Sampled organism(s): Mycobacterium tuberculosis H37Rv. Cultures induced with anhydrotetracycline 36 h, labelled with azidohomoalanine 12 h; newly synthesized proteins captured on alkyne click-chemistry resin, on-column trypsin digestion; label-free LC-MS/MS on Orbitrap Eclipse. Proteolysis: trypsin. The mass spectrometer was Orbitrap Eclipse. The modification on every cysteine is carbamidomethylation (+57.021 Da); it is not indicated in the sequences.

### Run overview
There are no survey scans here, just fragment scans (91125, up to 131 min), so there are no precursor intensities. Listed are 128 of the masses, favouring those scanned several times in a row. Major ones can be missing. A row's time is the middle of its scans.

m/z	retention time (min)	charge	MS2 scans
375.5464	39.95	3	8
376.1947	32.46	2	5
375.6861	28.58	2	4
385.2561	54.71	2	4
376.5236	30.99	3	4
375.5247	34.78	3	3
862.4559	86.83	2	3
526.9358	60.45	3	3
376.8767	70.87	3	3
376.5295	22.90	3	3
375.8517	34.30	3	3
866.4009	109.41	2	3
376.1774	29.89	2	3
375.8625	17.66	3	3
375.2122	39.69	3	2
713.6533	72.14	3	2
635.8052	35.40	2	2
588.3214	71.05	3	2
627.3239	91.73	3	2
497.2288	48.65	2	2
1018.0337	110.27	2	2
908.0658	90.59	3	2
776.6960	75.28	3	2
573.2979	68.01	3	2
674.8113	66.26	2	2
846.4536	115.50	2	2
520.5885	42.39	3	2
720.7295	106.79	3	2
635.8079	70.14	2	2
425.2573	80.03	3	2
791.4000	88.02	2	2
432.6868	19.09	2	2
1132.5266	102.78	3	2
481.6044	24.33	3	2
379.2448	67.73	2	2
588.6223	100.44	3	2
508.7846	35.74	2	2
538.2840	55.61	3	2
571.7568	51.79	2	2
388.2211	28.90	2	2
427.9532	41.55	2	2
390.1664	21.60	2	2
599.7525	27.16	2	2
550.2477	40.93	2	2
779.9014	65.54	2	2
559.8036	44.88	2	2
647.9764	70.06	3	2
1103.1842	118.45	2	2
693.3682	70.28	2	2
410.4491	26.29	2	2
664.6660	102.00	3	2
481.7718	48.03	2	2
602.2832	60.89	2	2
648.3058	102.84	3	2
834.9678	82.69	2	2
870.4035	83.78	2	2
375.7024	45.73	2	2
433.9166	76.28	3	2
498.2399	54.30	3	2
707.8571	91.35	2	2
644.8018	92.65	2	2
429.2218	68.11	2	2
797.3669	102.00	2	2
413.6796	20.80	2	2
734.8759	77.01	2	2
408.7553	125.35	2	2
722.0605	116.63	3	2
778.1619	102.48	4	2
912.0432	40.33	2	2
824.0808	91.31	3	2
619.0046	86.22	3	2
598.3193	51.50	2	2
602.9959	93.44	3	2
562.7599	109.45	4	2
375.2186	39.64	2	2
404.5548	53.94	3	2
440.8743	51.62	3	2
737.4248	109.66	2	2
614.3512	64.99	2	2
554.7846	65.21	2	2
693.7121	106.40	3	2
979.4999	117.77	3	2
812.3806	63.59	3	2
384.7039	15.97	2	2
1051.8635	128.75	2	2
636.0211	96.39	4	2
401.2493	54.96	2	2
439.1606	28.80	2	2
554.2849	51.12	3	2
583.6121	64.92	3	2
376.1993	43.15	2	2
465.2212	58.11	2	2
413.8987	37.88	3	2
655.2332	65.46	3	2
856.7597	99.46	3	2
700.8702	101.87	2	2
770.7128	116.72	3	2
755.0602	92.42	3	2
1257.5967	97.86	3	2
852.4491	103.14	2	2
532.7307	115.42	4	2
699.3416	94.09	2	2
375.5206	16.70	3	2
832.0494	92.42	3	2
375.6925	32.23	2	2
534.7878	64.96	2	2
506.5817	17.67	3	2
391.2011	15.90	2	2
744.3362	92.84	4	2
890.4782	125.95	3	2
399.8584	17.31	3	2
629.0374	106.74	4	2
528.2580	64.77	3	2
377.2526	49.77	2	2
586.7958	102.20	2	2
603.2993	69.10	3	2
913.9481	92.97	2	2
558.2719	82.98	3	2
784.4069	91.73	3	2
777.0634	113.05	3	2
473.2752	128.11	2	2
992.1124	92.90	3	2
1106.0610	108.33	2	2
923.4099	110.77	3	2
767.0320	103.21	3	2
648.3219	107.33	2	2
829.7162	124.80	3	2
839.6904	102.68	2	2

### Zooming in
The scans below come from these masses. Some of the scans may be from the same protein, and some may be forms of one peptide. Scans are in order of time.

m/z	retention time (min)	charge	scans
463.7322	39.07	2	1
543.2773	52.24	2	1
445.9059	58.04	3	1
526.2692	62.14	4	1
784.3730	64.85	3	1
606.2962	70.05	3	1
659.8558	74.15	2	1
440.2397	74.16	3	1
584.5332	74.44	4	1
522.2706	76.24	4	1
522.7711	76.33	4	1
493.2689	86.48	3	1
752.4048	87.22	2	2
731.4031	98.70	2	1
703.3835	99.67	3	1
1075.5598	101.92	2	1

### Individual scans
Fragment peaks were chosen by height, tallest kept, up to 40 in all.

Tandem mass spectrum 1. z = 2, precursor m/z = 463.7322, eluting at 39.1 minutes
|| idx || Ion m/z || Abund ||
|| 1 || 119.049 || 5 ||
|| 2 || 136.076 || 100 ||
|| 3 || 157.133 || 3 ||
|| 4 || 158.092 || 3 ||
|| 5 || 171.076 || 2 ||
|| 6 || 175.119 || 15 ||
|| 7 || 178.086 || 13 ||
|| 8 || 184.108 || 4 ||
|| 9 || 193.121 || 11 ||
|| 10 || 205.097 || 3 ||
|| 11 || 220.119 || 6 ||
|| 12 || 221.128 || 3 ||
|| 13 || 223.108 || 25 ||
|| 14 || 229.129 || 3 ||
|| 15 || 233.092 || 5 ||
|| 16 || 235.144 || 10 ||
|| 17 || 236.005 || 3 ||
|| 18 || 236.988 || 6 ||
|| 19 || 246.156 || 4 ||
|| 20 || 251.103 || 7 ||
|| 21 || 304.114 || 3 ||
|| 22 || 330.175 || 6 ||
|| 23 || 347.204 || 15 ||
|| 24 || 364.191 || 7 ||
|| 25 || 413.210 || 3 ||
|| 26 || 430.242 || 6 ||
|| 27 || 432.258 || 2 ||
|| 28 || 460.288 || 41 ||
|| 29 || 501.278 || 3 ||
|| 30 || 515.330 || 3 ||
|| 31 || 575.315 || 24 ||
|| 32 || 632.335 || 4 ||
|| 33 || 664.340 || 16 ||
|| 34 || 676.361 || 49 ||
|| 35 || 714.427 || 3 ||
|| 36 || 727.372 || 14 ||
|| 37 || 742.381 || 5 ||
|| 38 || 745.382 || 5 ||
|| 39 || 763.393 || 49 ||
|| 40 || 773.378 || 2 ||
Proposed sequence: YSTDLTAR
Confidence in the match: very high, 99%
Protein: Chaperone protein ClpB (clpB, P9WPD1)
Peaks accounted for: 136.076 -> immonium Y, 158.092 -> y1-NH3, 175.119 -> y1, 223.108 -> a2, 229.129 -> y2-NH3, 233.092 -> b2-H2O, 246.156 -> y2, 251.103 -> b2, 304.114 -> internal STD, 330.175 -> y3-NH3, 347.204 -> y3, 460.288 -> y4, 575.315 -> y5, 676.361 -> y6, 745.382 -> y7-H2O, 763.393 -> y7

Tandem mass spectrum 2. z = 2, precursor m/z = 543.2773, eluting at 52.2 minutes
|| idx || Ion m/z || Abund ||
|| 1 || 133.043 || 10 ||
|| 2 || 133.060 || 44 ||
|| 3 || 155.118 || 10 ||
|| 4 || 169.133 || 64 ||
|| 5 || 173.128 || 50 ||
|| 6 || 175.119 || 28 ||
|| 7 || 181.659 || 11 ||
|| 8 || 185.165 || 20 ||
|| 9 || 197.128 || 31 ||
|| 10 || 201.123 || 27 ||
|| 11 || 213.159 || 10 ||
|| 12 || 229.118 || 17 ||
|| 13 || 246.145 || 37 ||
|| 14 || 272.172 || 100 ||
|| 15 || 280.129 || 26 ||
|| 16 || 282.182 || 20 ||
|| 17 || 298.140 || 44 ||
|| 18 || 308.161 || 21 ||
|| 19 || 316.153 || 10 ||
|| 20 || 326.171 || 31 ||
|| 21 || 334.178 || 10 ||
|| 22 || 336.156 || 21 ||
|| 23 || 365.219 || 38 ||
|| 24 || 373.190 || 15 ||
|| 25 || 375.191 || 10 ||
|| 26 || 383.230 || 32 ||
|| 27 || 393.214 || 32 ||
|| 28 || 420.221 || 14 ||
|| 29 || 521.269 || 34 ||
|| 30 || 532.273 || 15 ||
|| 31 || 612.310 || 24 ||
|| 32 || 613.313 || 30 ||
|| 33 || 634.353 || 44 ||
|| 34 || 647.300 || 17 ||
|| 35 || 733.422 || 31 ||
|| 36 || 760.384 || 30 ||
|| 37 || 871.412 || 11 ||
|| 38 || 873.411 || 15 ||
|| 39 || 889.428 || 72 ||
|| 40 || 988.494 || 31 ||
Proposed sequence: PVEIDEVER
Confidence in the match: very high, 99%
Protein: Chaperone protein ClpB (clpB, P9WPD1)
Peaks accounted for: 169.133 -> a2, 175.119 -> y1, 197.128 -> b2, 308.161 -> b3-H2O, 326.171 -> b3, 532.273 -> y4, 647.300 -> y5, 760.384 -> y6, 871.412 -> y7-H2O, 889.428 -> y7, 988.494 -> y8

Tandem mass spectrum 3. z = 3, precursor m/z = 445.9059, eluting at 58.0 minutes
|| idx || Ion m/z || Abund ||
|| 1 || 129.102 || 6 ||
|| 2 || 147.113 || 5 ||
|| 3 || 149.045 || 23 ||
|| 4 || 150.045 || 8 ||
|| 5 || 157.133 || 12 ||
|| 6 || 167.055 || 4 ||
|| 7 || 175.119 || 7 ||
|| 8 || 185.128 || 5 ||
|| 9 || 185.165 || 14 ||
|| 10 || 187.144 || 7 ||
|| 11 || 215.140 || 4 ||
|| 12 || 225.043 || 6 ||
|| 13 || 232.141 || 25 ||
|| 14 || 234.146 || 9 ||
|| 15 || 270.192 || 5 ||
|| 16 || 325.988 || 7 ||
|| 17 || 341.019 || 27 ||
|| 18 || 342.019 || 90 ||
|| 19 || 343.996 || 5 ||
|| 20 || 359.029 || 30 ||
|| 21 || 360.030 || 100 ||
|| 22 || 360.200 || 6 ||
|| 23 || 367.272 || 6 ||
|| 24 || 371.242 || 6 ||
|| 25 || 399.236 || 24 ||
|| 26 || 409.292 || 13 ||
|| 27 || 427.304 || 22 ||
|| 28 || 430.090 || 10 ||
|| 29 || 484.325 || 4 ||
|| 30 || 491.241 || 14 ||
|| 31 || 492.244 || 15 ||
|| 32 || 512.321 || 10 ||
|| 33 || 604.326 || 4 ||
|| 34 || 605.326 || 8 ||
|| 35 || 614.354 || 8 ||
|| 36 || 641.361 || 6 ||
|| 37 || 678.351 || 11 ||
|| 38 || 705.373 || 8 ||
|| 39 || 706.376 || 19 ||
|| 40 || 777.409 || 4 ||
Proposed sequence: RLEIEEM(ox)ALSK with an M+1 precursor
Confidence in the match: high, 85%
Protein: Chaperone protein ClpB (clpB, P9WPD1)
Peaks accounted for: 129.102 -> y1-H2O, 147.113 -> y1, 234.146 -> y2, 270.192 -> b2, 371.242 -> a3, 399.236 -> b3, 484.325 -> a4, 512.321 -> b4, 641.361 -> b5

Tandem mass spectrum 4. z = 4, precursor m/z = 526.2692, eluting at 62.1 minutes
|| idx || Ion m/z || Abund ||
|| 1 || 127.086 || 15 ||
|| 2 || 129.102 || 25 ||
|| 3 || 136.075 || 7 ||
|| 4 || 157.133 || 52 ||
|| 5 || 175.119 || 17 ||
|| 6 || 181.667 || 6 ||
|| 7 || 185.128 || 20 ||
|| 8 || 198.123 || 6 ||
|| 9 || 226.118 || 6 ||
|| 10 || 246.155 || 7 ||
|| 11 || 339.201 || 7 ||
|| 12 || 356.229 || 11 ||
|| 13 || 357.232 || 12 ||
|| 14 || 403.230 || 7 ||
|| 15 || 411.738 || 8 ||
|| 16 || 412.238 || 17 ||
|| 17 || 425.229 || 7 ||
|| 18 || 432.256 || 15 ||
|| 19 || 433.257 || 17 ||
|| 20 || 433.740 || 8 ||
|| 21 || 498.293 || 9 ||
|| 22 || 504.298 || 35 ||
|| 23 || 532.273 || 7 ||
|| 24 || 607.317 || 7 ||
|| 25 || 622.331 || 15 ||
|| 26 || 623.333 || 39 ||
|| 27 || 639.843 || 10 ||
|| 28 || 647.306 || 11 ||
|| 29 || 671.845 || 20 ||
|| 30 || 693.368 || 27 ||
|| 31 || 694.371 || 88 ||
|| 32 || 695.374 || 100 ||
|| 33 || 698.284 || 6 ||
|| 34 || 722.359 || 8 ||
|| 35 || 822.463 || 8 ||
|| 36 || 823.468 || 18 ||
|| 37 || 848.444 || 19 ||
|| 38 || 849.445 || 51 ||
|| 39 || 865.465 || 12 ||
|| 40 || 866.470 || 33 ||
Relative to scan 2, this peptide measures about 1016.51 Da heavier. Recurring here: scan 2's y1, y4 and y5.
Proposed sequence: LRM(ox)EIDSRPVEIDEVER
Confidence in the match: high, 90%
Protein: Chaperone protein ClpB (clpB, P9WPD1)
Peaks accounted for: 127.086 -> b2-NH3²⁺, 175.119 -> y1, 403.230 -> y3, 532.273 -> y4, 607.317 -> b10²⁺, 647.306 -> y5, 671.845 -> b11²⁺, 722.359 -> y12²⁺

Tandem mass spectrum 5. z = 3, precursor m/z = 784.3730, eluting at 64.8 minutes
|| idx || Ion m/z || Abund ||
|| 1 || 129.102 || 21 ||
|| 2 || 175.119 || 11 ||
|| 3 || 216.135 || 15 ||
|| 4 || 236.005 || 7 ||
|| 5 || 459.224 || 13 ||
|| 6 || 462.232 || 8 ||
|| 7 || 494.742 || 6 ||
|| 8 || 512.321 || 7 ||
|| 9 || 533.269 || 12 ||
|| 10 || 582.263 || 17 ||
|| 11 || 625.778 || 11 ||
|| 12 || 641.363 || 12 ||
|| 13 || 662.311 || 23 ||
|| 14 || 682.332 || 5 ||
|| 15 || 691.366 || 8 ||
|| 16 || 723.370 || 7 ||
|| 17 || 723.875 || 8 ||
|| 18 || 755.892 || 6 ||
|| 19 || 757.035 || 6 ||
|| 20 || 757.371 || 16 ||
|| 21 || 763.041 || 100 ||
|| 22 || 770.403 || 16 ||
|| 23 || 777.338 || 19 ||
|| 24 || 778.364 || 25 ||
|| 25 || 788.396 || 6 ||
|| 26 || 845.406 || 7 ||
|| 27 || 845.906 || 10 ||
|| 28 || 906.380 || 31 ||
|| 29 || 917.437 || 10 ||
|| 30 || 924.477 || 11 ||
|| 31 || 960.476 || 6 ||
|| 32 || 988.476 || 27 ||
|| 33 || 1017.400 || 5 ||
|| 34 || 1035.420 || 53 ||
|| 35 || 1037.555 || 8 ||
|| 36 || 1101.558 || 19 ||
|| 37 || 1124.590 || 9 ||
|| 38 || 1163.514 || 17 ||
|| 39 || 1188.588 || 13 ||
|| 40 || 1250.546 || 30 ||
Proposed sequence: RLEIEEM(ox)ALSKEEDEASAER
Confidence in the match: very high, 99%
Protein: Chaperone protein ClpB (clpB, P9WPD1)
Peaks accounted for: 175.119 -> y1, 216.135 -> internal SK, 459.224 -> b7²⁺, 462.232 -> y4, 494.742 -> b8²⁺, 512.321 -> b4, 533.269 -> y5, 582.263 -> y10²⁺, 625.778 -> y11²⁺, 641.363 -> b5, 662.311 -> y6, 723.370 -> b12²⁺, 723.875 -> b12²⁺ 13C, 763.041 -> parent-CH4SO³⁺, 770.403 -> b6, 777.338 -> y7, 778.364 -> parent-H2O³⁺, 845.406 -> b14²⁺, 845.906 -> b14²⁺ 13C, 906.380 -> y8, 917.437 -> b7, 924.477 -> b8-CH4SO, 960.476 -> a8, 988.476 -> b8, 1035.420 -> y9, 1101.558 -> b9, 1124.590 -> b10-CH4SO, 1163.514 -> y10, 1188.588 -> b10, 1250.546 -> y11

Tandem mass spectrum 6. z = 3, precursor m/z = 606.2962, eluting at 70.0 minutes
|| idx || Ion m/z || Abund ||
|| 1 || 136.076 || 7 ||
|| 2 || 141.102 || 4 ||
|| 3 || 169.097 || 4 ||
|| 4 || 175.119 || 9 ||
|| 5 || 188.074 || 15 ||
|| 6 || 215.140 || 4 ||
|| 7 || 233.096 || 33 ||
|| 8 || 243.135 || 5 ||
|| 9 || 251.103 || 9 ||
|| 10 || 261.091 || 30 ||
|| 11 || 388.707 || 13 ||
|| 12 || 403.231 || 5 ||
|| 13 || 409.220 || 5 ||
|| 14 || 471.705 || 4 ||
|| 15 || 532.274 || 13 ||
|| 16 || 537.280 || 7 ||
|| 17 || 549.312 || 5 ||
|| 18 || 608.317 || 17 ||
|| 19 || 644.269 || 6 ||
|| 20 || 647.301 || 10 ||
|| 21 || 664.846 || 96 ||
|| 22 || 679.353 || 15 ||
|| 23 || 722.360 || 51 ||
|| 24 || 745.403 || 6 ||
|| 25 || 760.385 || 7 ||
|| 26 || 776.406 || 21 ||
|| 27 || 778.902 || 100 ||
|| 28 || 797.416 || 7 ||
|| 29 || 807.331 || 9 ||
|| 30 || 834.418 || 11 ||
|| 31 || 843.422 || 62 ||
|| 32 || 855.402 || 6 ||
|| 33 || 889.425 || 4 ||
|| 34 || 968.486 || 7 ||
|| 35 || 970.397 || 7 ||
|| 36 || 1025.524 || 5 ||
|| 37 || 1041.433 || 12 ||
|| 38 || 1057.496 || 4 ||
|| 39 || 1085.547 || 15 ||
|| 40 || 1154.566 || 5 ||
Against scan 2, the neutral mass is about 731.33 Da heavier. Recurring here: that scan's y1, y4, y5, y6 and y7. Moved by the same mass: scan 2's b3 to 1057.496 (b9 here).
Proposed sequence: MEIDSRPVEIDEVER
Confidence in the match: very high, 99%
Protein: Chaperone protein ClpB (clpB, P9WPD1)
Peaks accounted for: 175.119 -> y1, 215.140 -> internal EI-CO, 233.096 -> a2, 243.135 -> internal EI, 261.091 -> b2, 403.231 -> y3, 532.274 -> y4, 647.301 -> y5, 664.846 -> y11²⁺, 722.360 -> y12²⁺, 760.385 -> y6, 778.902 -> y13²⁺, 834.418 -> y14-H2O²⁺, 843.422 -> y14²⁺, 889.425 -> y7, 1057.496 -> b9, 1085.547 -> y9
Likely also present: DYVEHYYAPAAQSFR/3 at m/z 606.28, with 409.220 -> y3, 537.280 -> y4, 608.317 -> y5, 644.269 -> b5, 679.353 -> y6, 776.406 -> y7, 807.331 -> b6, 970.397 -> b7, 1041.433 -> b8

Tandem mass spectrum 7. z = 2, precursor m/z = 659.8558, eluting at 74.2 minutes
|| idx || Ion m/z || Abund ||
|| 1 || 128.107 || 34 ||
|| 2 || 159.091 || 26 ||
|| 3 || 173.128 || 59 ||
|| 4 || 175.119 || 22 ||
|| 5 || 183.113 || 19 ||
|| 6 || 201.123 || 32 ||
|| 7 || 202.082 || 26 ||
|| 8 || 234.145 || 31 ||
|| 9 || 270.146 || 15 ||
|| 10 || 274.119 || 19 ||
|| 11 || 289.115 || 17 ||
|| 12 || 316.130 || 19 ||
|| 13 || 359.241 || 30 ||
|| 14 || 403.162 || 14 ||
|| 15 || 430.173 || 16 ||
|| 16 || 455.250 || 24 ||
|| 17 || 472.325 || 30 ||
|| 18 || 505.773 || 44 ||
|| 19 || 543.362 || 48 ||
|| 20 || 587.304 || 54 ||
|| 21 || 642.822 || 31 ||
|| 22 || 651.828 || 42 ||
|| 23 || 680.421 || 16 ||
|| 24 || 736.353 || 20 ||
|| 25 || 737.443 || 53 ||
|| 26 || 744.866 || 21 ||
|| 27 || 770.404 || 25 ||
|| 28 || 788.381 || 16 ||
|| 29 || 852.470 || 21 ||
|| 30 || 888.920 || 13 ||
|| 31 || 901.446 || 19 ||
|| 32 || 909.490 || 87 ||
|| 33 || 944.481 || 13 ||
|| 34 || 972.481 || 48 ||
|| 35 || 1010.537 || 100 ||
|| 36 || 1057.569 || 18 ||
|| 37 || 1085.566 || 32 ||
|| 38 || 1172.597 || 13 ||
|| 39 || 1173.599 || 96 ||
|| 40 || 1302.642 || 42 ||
Proposed sequence: RLEIEEMALSK
Confidence in the match: high, 90%
Protein: Chaperone protein ClpB (clpB, P9WPD1)
Peaks accounted for: 234.145 -> y2, 770.404 -> b6, 901.446 -> b7, 944.481 -> a8, 972.481 -> b8, 1057.569 -> a9, 1085.566 -> b9, 1172.597 -> b10
Likely also present: VTSNSWEYTGDGHALALR/3 at m/z 659.65, with 175.119 -> y1, 201.123 -> b2, 359.241 -> y3, 472.325 -> y4, 543.362 -> y5, 680.421 -> y6, 737.443 -> y7, 852.470 -> y8, 909.490 -> y9, 1010.537 -> y10, 1173.599 -> y11, 1302.642 -> y12

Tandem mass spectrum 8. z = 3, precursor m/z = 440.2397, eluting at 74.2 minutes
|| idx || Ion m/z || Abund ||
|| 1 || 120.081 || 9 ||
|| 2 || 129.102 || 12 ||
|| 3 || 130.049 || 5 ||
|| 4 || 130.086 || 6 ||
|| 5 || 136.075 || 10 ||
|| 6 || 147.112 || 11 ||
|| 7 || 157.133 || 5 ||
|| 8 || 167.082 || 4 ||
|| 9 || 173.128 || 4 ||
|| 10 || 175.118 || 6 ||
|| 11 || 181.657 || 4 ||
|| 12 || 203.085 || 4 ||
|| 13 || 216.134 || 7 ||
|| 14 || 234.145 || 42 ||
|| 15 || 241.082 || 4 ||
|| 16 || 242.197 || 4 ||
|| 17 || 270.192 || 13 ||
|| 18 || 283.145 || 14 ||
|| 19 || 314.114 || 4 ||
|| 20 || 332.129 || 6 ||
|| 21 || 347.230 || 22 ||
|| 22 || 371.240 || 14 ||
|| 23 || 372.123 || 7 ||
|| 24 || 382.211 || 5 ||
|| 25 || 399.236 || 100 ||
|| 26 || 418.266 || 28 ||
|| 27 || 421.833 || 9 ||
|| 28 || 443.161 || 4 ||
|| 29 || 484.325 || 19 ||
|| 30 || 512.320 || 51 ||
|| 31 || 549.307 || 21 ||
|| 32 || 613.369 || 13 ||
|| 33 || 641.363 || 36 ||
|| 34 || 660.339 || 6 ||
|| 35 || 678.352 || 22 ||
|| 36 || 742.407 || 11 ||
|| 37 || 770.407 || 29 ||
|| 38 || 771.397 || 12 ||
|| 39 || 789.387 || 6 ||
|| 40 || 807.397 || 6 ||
Relative to scan 5, this peptide measures about 1032.40 Da lighter. Shared peaks include that scan's b4, b5 and b6.
Proposed sequence: RLEIEEMALSK
Confidence in the match: very high, 99%
Protein: Chaperone protein ClpB (clpB, P9WPD1)
Peaks accounted for: 129.102 -> y1-H2O, 130.086 -> y1-NH3, 147.112 -> y1, 203.085 -> internal MA, 216.134 -> y2-H2O, 234.145 -> y2, 242.197 -> a2, 270.192 -> b2, 332.129 -> internal EMA, 347.230 -> y3, 371.240 -> a3, 382.211 -> b3-NH3, 399.236 -> b3, 418.266 -> y4, 484.325 -> a4, 512.320 -> b4, 549.307 -> y5, 613.369 -> a5, 641.363 -> b5, 660.339 -> y6-H2O, 678.352 -> y6, 742.407 -> a6, 770.407 -> b6, 789.387 -> y7-H2O, 807.397 -> y7

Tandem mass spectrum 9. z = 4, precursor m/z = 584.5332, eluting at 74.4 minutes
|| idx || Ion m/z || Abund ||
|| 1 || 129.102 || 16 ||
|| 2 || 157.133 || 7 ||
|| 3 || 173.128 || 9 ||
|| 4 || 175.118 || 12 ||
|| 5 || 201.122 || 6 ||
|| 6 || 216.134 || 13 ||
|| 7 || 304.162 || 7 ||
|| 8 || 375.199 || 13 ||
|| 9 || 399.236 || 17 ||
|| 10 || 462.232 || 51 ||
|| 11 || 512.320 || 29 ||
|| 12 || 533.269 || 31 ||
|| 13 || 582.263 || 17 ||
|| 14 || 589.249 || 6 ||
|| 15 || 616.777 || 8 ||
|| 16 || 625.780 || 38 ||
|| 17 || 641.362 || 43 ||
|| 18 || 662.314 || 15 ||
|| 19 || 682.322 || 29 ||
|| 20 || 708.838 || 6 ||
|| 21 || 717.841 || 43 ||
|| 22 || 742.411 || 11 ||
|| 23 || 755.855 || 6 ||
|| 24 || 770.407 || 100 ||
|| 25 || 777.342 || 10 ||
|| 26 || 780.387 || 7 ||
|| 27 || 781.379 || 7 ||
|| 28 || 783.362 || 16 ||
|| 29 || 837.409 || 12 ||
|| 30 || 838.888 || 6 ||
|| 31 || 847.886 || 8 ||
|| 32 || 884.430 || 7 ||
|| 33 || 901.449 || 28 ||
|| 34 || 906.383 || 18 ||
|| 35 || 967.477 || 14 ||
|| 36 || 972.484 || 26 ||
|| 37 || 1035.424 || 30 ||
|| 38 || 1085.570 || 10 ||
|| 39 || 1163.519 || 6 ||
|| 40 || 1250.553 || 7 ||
Against scan 5, this peptide measures about 15.99 Da lighter. Shared peaks include scan 5's y6, y7, y8, y9, y10, y10²⁺, y11 and y11²⁺. Shifted by that mass, divided by the ion's charge: scan 5's b7 to 901.449, b8 to 972.484, b9 to 1085.570, b14²⁺ to 837.409.
Proposed sequence: RLEIEEMALSKEEDEASAER
Confidence in the match: very high, 99%
Protein: Chaperone protein ClpB (clpB, P9WPD1)
Peaks accounted for: 173.128 -> internal LS-CO, 175.118 -> y1, 201.122 -> internal LS, 216.134 -> internal SK, 304.162 -> y2, 375.199 -> y3, 399.236 -> b3, 462.232 -> y4, 512.320 -> b4, 533.269 -> y5, 582.263 -> y10²⁺, 616.777 -> y11-H2O²⁺, 625.780 -> y11²⁺, 641.362 -> b5, 662.314 -> y6, 682.322 -> y12²⁺, 708.838 -> y13-H2O²⁺, 717.841 -> y13²⁺, 742.411 -> a6, 770.407 -> b6, 777.342 -> y7, 783.362 -> y14²⁺, 837.409 -> b14²⁺, 847.886 -> y15²⁺, 901.449 -> b7, 906.383 -> y8, 972.484 -> b8, 1035.424 -> y9, 1085.570 -> b9, 1163.519 -> y10, 1250.553 -> y11

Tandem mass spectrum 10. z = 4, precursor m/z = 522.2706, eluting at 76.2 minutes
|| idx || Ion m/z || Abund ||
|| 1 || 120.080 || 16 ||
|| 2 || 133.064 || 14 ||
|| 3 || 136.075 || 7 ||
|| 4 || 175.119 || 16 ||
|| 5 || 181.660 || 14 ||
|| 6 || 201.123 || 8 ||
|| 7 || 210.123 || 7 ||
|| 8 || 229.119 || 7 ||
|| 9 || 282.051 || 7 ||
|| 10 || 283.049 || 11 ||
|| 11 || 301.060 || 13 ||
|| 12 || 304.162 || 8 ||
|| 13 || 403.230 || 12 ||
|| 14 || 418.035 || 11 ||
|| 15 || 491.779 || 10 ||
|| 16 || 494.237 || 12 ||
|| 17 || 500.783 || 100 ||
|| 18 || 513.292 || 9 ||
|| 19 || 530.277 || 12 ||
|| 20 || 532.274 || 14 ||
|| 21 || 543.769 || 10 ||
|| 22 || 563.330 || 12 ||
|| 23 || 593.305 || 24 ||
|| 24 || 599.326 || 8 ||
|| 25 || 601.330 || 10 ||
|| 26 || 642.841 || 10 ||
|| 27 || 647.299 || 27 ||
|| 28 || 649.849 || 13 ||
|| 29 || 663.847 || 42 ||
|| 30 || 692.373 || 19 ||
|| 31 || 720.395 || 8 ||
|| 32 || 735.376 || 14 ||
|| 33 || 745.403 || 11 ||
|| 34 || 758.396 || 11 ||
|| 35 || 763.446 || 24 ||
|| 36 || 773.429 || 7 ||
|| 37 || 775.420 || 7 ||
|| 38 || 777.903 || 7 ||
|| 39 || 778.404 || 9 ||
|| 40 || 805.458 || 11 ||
Against scan 4, the neutral mass is about 15.99 Da lighter. The peaks in common include that scan's y1, y3, y4 and y5. Shifted by that mass, divided by the ion's charge: that scan's b10²⁺ to 599.326, b11²⁺ to 663.847.
Proposed sequence: LRMEIDSRPVEIDEVER
Confidence in the match: very high, 99%
Protein: Chaperone protein ClpB (clpB, P9WPD1)
Peaks accounted for: 175.119 -> y1, 201.123 -> b3²⁺, 304.162 -> y2, 403.230 -> y3, 530.277 -> b4, 532.274 -> y4, 599.326 -> b10²⁺, 647.299 -> y5, 663.847 -> b11²⁺, 720.395 -> b12²⁺, 758.396 -> b6, 777.903 -> b13²⁺, 778.404 -> b13²⁺ 13C

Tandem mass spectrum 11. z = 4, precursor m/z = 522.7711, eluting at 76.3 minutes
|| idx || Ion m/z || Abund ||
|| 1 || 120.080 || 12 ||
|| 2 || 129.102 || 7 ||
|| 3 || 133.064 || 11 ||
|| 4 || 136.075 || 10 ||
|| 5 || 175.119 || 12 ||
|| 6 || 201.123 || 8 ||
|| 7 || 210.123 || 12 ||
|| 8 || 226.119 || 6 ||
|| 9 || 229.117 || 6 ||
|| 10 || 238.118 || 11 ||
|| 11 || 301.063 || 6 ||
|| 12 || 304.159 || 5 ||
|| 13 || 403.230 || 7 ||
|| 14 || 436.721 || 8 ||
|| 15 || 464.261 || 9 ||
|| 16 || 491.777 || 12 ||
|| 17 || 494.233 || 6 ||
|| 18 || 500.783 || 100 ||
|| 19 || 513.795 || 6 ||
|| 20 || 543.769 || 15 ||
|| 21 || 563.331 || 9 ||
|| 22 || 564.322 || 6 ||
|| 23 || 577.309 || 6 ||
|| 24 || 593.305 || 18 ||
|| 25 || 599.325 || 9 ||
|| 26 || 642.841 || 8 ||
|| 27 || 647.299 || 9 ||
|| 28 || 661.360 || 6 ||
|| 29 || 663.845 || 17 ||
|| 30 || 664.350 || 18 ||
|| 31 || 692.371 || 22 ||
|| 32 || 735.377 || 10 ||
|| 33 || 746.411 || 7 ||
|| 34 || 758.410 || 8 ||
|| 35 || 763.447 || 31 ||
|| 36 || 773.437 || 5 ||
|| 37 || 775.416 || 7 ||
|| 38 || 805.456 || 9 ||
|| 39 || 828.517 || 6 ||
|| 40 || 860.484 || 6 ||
Proposed sequence: LRMEIDSRPVEIDEVER with an M+2 precursor
Confidence in the match: high, 90%
Protein: Chaperone protein ClpB (clpB, P9WPD1)
Peaks accounted for: 175.119 -> y1, 201.123 -> b3²⁺, 304.159 -> y2, 403.230 -> y3, 599.325 -> b10²⁺, 647.299 -> y5, 663.845 -> b11²⁺, 664.350 -> b11²⁺ 13C

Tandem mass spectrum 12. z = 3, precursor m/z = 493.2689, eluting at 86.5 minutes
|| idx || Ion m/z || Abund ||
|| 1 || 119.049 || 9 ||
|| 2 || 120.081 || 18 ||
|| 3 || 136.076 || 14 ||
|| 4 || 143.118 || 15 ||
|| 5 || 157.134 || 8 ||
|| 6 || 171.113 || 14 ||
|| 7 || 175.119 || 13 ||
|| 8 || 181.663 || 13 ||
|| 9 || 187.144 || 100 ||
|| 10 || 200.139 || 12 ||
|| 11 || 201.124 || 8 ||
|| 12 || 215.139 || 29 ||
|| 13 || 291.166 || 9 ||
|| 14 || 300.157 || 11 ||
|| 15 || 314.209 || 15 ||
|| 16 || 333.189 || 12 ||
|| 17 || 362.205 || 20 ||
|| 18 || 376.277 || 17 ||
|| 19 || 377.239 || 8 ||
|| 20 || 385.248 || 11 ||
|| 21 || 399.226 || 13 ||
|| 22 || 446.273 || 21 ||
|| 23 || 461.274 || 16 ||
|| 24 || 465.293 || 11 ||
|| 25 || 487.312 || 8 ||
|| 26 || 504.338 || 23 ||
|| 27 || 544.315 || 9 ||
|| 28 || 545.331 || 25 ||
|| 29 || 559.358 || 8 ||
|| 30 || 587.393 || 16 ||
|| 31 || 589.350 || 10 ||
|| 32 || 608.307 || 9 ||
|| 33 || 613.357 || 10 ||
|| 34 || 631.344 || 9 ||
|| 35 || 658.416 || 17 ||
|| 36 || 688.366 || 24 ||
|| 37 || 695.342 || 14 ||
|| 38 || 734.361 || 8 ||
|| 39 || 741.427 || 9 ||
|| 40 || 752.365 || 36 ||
Proposed sequence: TIVALDLGSM(ox)VAGSK
Confidence in the match: very high, 99%
Protein: Chaperone protein ClpB (clpB, P9WPD1)
Peaks accounted for: 143.118 -> internal VA-CO, 171.113 -> internal VA, 187.144 -> a2, 215.139 -> b2, 291.166 -> y3, 300.157 -> internal ALD, 314.209 -> b3, 362.205 -> y4, 385.248 -> b4, 399.226 -> internal VALD, 461.274 -> y5, 544.315 -> y6-CH4SO, 608.307 -> y6, 613.357 -> b6, 631.344 -> y7-CH4SO, 688.366 -> y8-CH4SO, 695.342 -> y7, 734.361 -> y8-H2O, 752.365 -> y8

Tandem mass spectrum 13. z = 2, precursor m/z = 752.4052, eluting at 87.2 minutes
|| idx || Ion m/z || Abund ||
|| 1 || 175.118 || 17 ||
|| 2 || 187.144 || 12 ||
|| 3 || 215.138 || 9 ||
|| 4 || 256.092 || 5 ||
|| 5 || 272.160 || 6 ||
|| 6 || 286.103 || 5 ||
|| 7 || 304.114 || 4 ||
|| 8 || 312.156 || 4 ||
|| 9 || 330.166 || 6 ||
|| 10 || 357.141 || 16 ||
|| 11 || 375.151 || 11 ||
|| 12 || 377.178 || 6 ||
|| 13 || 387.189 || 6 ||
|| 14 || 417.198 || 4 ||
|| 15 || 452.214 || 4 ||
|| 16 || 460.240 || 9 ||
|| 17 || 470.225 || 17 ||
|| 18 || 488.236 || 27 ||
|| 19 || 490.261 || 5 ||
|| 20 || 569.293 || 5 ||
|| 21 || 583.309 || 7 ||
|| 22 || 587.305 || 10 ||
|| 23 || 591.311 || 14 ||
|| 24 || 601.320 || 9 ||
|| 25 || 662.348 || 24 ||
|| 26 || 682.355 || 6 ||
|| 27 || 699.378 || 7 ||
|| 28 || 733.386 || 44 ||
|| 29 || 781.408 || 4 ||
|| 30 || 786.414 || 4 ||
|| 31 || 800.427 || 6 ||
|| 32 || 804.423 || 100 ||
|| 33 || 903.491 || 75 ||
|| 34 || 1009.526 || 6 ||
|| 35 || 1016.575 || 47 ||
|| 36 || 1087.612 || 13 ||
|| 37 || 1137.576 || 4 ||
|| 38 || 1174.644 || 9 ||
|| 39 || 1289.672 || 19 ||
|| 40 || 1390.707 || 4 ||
Proposed sequence: ITDSALVAAATLSDR
Confidence in the match: very high, 99%
Protein: Chaperone protein ClpB (clpB, P9WPD1)
Peaks accounted for: 175.118 -> y1, 187.144 -> a2, 215.138 -> b2, 272.160 -> internal SAL, 286.103 -> internal TDS-H2O, 304.114 -> internal TDS, 312.156 -> b3-H2O, 330.166 -> b3, 375.151 -> internal TDSA, 377.178 -> y3, 387.189 -> internal DSAL, 417.198 -> b4, 460.240 -> a5, 470.225 -> b5-H2O, 488.236 -> b5, 490.261 -> y4, 583.309 -> b6-H2O, 591.311 -> y5, 601.320 -> b6, 662.348 -> y6, 733.386 -> y7, 786.414 -> y8-H2O, 804.423 -> y8, 903.491 -> y9, 1016.575 -> y10, 1087.612 -> y11, 1174.644 -> y12, 1289.672 -> y13, 1390.707 -> y14

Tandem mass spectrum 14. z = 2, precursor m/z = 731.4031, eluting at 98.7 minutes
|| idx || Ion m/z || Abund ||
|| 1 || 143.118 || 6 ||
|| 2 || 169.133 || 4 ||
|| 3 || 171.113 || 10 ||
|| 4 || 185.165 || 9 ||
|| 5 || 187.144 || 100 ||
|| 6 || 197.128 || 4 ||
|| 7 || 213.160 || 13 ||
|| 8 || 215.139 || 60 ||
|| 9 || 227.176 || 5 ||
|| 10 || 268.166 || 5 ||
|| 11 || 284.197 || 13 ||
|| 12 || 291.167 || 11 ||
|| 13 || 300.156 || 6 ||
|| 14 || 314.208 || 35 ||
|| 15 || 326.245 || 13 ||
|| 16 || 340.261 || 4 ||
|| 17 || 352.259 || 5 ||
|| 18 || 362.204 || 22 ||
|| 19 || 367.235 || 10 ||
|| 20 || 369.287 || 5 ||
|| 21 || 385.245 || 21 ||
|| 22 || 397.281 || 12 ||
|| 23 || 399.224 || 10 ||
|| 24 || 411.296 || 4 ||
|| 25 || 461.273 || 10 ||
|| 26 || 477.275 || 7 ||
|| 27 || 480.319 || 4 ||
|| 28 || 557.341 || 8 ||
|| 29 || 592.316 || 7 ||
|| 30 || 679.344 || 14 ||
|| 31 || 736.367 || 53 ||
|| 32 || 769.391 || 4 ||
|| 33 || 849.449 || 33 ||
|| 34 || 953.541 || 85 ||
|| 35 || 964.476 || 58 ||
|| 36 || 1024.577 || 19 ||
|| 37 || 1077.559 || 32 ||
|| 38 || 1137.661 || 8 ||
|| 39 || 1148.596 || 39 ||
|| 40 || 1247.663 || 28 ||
Against scan 12, the neutral mass is about 15.99 Da lighter. The peaks in common include that scan's b2, b3, b4, y3, y4 and y5. Shifted by that mass: scan 12's y6 to 592.316, y7 to 679.344, y8 to 736.367.
Proposed sequence: TIVALDLGSMVAGSK
Confidence in the match: very high, 99%
Protein: Chaperone protein ClpB (clpB, P9WPD1)
Peaks accounted for: 143.118 -> internal VA-CO, 171.113 -> internal VA, 187.144 -> a2, 197.128 -> b2-H2O, 215.139 -> b2, 284.197 -> internal IVA, 291.167 -> y3, 300.156 -> internal ALD, 314.208 -> b3, 362.204 -> y4, 367.235 -> b4-H2O, 385.245 -> b4, 397.281 -> internal IVAL, 399.224 -> internal VALD, 461.273 -> y5, 480.319 -> b5-H2O, 592.316 -> y6, 679.344 -> y7, 736.367 -> y8, 849.449 -> y9, 964.476 -> y10, 1077.559 -> y11, 1148.596 -> y12, 1247.663 -> y13
Likely also present: VLLLAPAVEPALTR/2 at m/z 731.95, with 213.160 -> b2, 326.245 -> b3, 557.341 -> y5, 953.541 -> y9, 1024.577 -> y10, 1137.661 -> y11

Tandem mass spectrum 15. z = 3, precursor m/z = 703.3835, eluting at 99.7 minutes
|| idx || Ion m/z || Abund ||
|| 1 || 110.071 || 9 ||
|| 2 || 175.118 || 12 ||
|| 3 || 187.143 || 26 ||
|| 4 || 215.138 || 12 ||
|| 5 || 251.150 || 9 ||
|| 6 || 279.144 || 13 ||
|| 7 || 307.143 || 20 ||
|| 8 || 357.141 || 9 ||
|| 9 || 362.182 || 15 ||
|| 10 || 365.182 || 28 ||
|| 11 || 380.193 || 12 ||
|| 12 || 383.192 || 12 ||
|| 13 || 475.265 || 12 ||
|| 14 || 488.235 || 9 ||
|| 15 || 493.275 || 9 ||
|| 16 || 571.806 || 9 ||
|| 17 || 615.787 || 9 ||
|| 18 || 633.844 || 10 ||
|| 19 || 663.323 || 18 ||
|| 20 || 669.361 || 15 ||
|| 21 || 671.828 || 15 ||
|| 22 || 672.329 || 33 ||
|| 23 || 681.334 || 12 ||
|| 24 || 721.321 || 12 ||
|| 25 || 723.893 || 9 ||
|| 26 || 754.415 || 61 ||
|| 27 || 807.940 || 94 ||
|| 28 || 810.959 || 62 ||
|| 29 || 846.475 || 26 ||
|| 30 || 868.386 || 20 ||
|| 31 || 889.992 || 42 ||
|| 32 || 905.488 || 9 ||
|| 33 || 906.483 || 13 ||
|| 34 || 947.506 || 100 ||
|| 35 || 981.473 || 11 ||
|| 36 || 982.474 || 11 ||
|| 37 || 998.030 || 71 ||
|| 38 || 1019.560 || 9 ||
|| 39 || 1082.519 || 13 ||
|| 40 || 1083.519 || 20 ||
Relative to scan 13, the neutral mass is about 604.33 Da heavier. Recurring here: scan 13's b2, b5 and y1.
Proposed sequence: ITDSALVAAATLSDRYITAR
Confidence in the match: high, 90%
Protein: Chaperone protein ClpB (clpB, P9WPD1)
Peaks accounted for: 175.118 -> y1, 187.143 -> a2, 215.138 -> b2, 488.235 -> b5, 633.844 -> y11²⁺, 669.361 -> y12²⁺, 754.415 -> y14²⁺, 810.959 -> y15²⁺, 846.475 -> y16²⁺, 889.992 -> y17²⁺, 947.506 -> y18²⁺, 998.030 -> y19²⁺

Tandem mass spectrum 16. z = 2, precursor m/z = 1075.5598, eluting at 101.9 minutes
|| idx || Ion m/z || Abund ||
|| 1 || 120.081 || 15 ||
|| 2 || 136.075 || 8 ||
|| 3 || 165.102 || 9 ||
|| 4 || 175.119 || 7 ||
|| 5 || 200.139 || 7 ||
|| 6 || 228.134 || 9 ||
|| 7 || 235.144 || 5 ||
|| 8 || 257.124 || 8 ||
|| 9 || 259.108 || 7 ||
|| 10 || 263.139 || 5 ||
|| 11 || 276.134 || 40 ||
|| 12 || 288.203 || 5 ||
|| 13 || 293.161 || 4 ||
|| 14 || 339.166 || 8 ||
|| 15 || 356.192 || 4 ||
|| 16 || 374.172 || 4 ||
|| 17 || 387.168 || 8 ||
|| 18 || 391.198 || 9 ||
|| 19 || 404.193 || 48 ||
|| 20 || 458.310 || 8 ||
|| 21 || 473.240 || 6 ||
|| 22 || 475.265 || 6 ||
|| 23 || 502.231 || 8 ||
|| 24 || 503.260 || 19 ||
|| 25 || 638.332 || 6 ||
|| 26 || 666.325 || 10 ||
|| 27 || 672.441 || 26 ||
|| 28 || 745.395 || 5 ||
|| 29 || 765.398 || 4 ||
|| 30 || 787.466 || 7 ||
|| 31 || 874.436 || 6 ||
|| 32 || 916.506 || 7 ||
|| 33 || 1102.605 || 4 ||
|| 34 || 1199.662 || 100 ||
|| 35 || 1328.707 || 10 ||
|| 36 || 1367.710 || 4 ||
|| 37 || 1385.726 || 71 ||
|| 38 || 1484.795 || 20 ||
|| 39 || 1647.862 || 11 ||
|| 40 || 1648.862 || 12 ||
Proposed sequence: FQQVYVGEPSVEDTIGILR
Confidence in the match: very high, 99%
Protein: Chaperone protein ClpB (clpB, P9WPD1)
Peaks accounted for: 120.081 -> immonium F, 136.075 -> immonium Y, 175.119 -> y1, 200.139 -> internal QV-CO, 228.134 -> internal QV, 235.144 -> internal VY-CO, 257.124 -> internal QQ, 259.108 -> b2-NH3, 263.139 -> internal VY, 276.134 -> b2, 288.203 -> y2, 356.192 -> internal QQV, 387.168 -> b3-NH3, 391.198 -> internal QVY, 404.193 -> b3, 458.310 -> y4, 475.265 -> a4, 503.260 -> b4, 638.332 -> a5, 666.325 -> b5, 672.441 -> y6, 765.398 -> b6, 787.466 -> y7, 916.506 -> y8, 1102.605 -> y10, 1199.662 -> y11, 1328.707 -> y12, 1367.710 -> y13-H2O, 1385.726 -> y13, 1484.795 -> y14, 1647.862 -> y15, 1648.862 -> y15 13C

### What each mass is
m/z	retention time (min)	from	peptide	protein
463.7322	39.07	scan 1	YSTDLTAR	clpB
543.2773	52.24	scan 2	PVEIDEVER	clpB
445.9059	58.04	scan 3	RLEIEEM(ox)ALSK with an M+1 precursor	clpB
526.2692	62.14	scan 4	LRM(ox)EIDSRPVEIDEVER	clpB
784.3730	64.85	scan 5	RLEIEEM(ox)ALSKEEDEASAER	clpB
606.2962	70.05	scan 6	MEIDSRPVEIDEVER	clpB
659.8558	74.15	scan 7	RLEIEEMALSK	clpB
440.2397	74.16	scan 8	RLEIEEMALSK	clpB
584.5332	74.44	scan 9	RLEIEEMALSKEEDEASAER	clpB
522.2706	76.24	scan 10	LRMEIDSRPVEIDEVER	clpB
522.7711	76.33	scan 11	LRMEIDSRPVEIDEVER with an M+2 precursor	clpB
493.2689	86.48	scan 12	TIVALDLGSM(ox)VAGSK	clpB
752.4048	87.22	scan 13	ITDSALVAAATLSDR	clpB
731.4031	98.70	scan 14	TIVALDLGSMVAGSK	clpB
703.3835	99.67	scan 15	ITDSALVAAATLSDRYITAR	clpB
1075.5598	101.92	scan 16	FQQVYVGEPSVEDTIGILR	clpB

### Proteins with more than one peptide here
- Scans 1, 2, 3, 4, 5, 6, 7, 8, 9, 10, 11, 12, 13, 14, 15 and 16: 10 peptides of Chaperone protein ClpB (clpB, P9WPD1). These scans cover residues 164-171, 236-250, 334-352, 366-385, 402-418 and 422-441 of its 848 residues.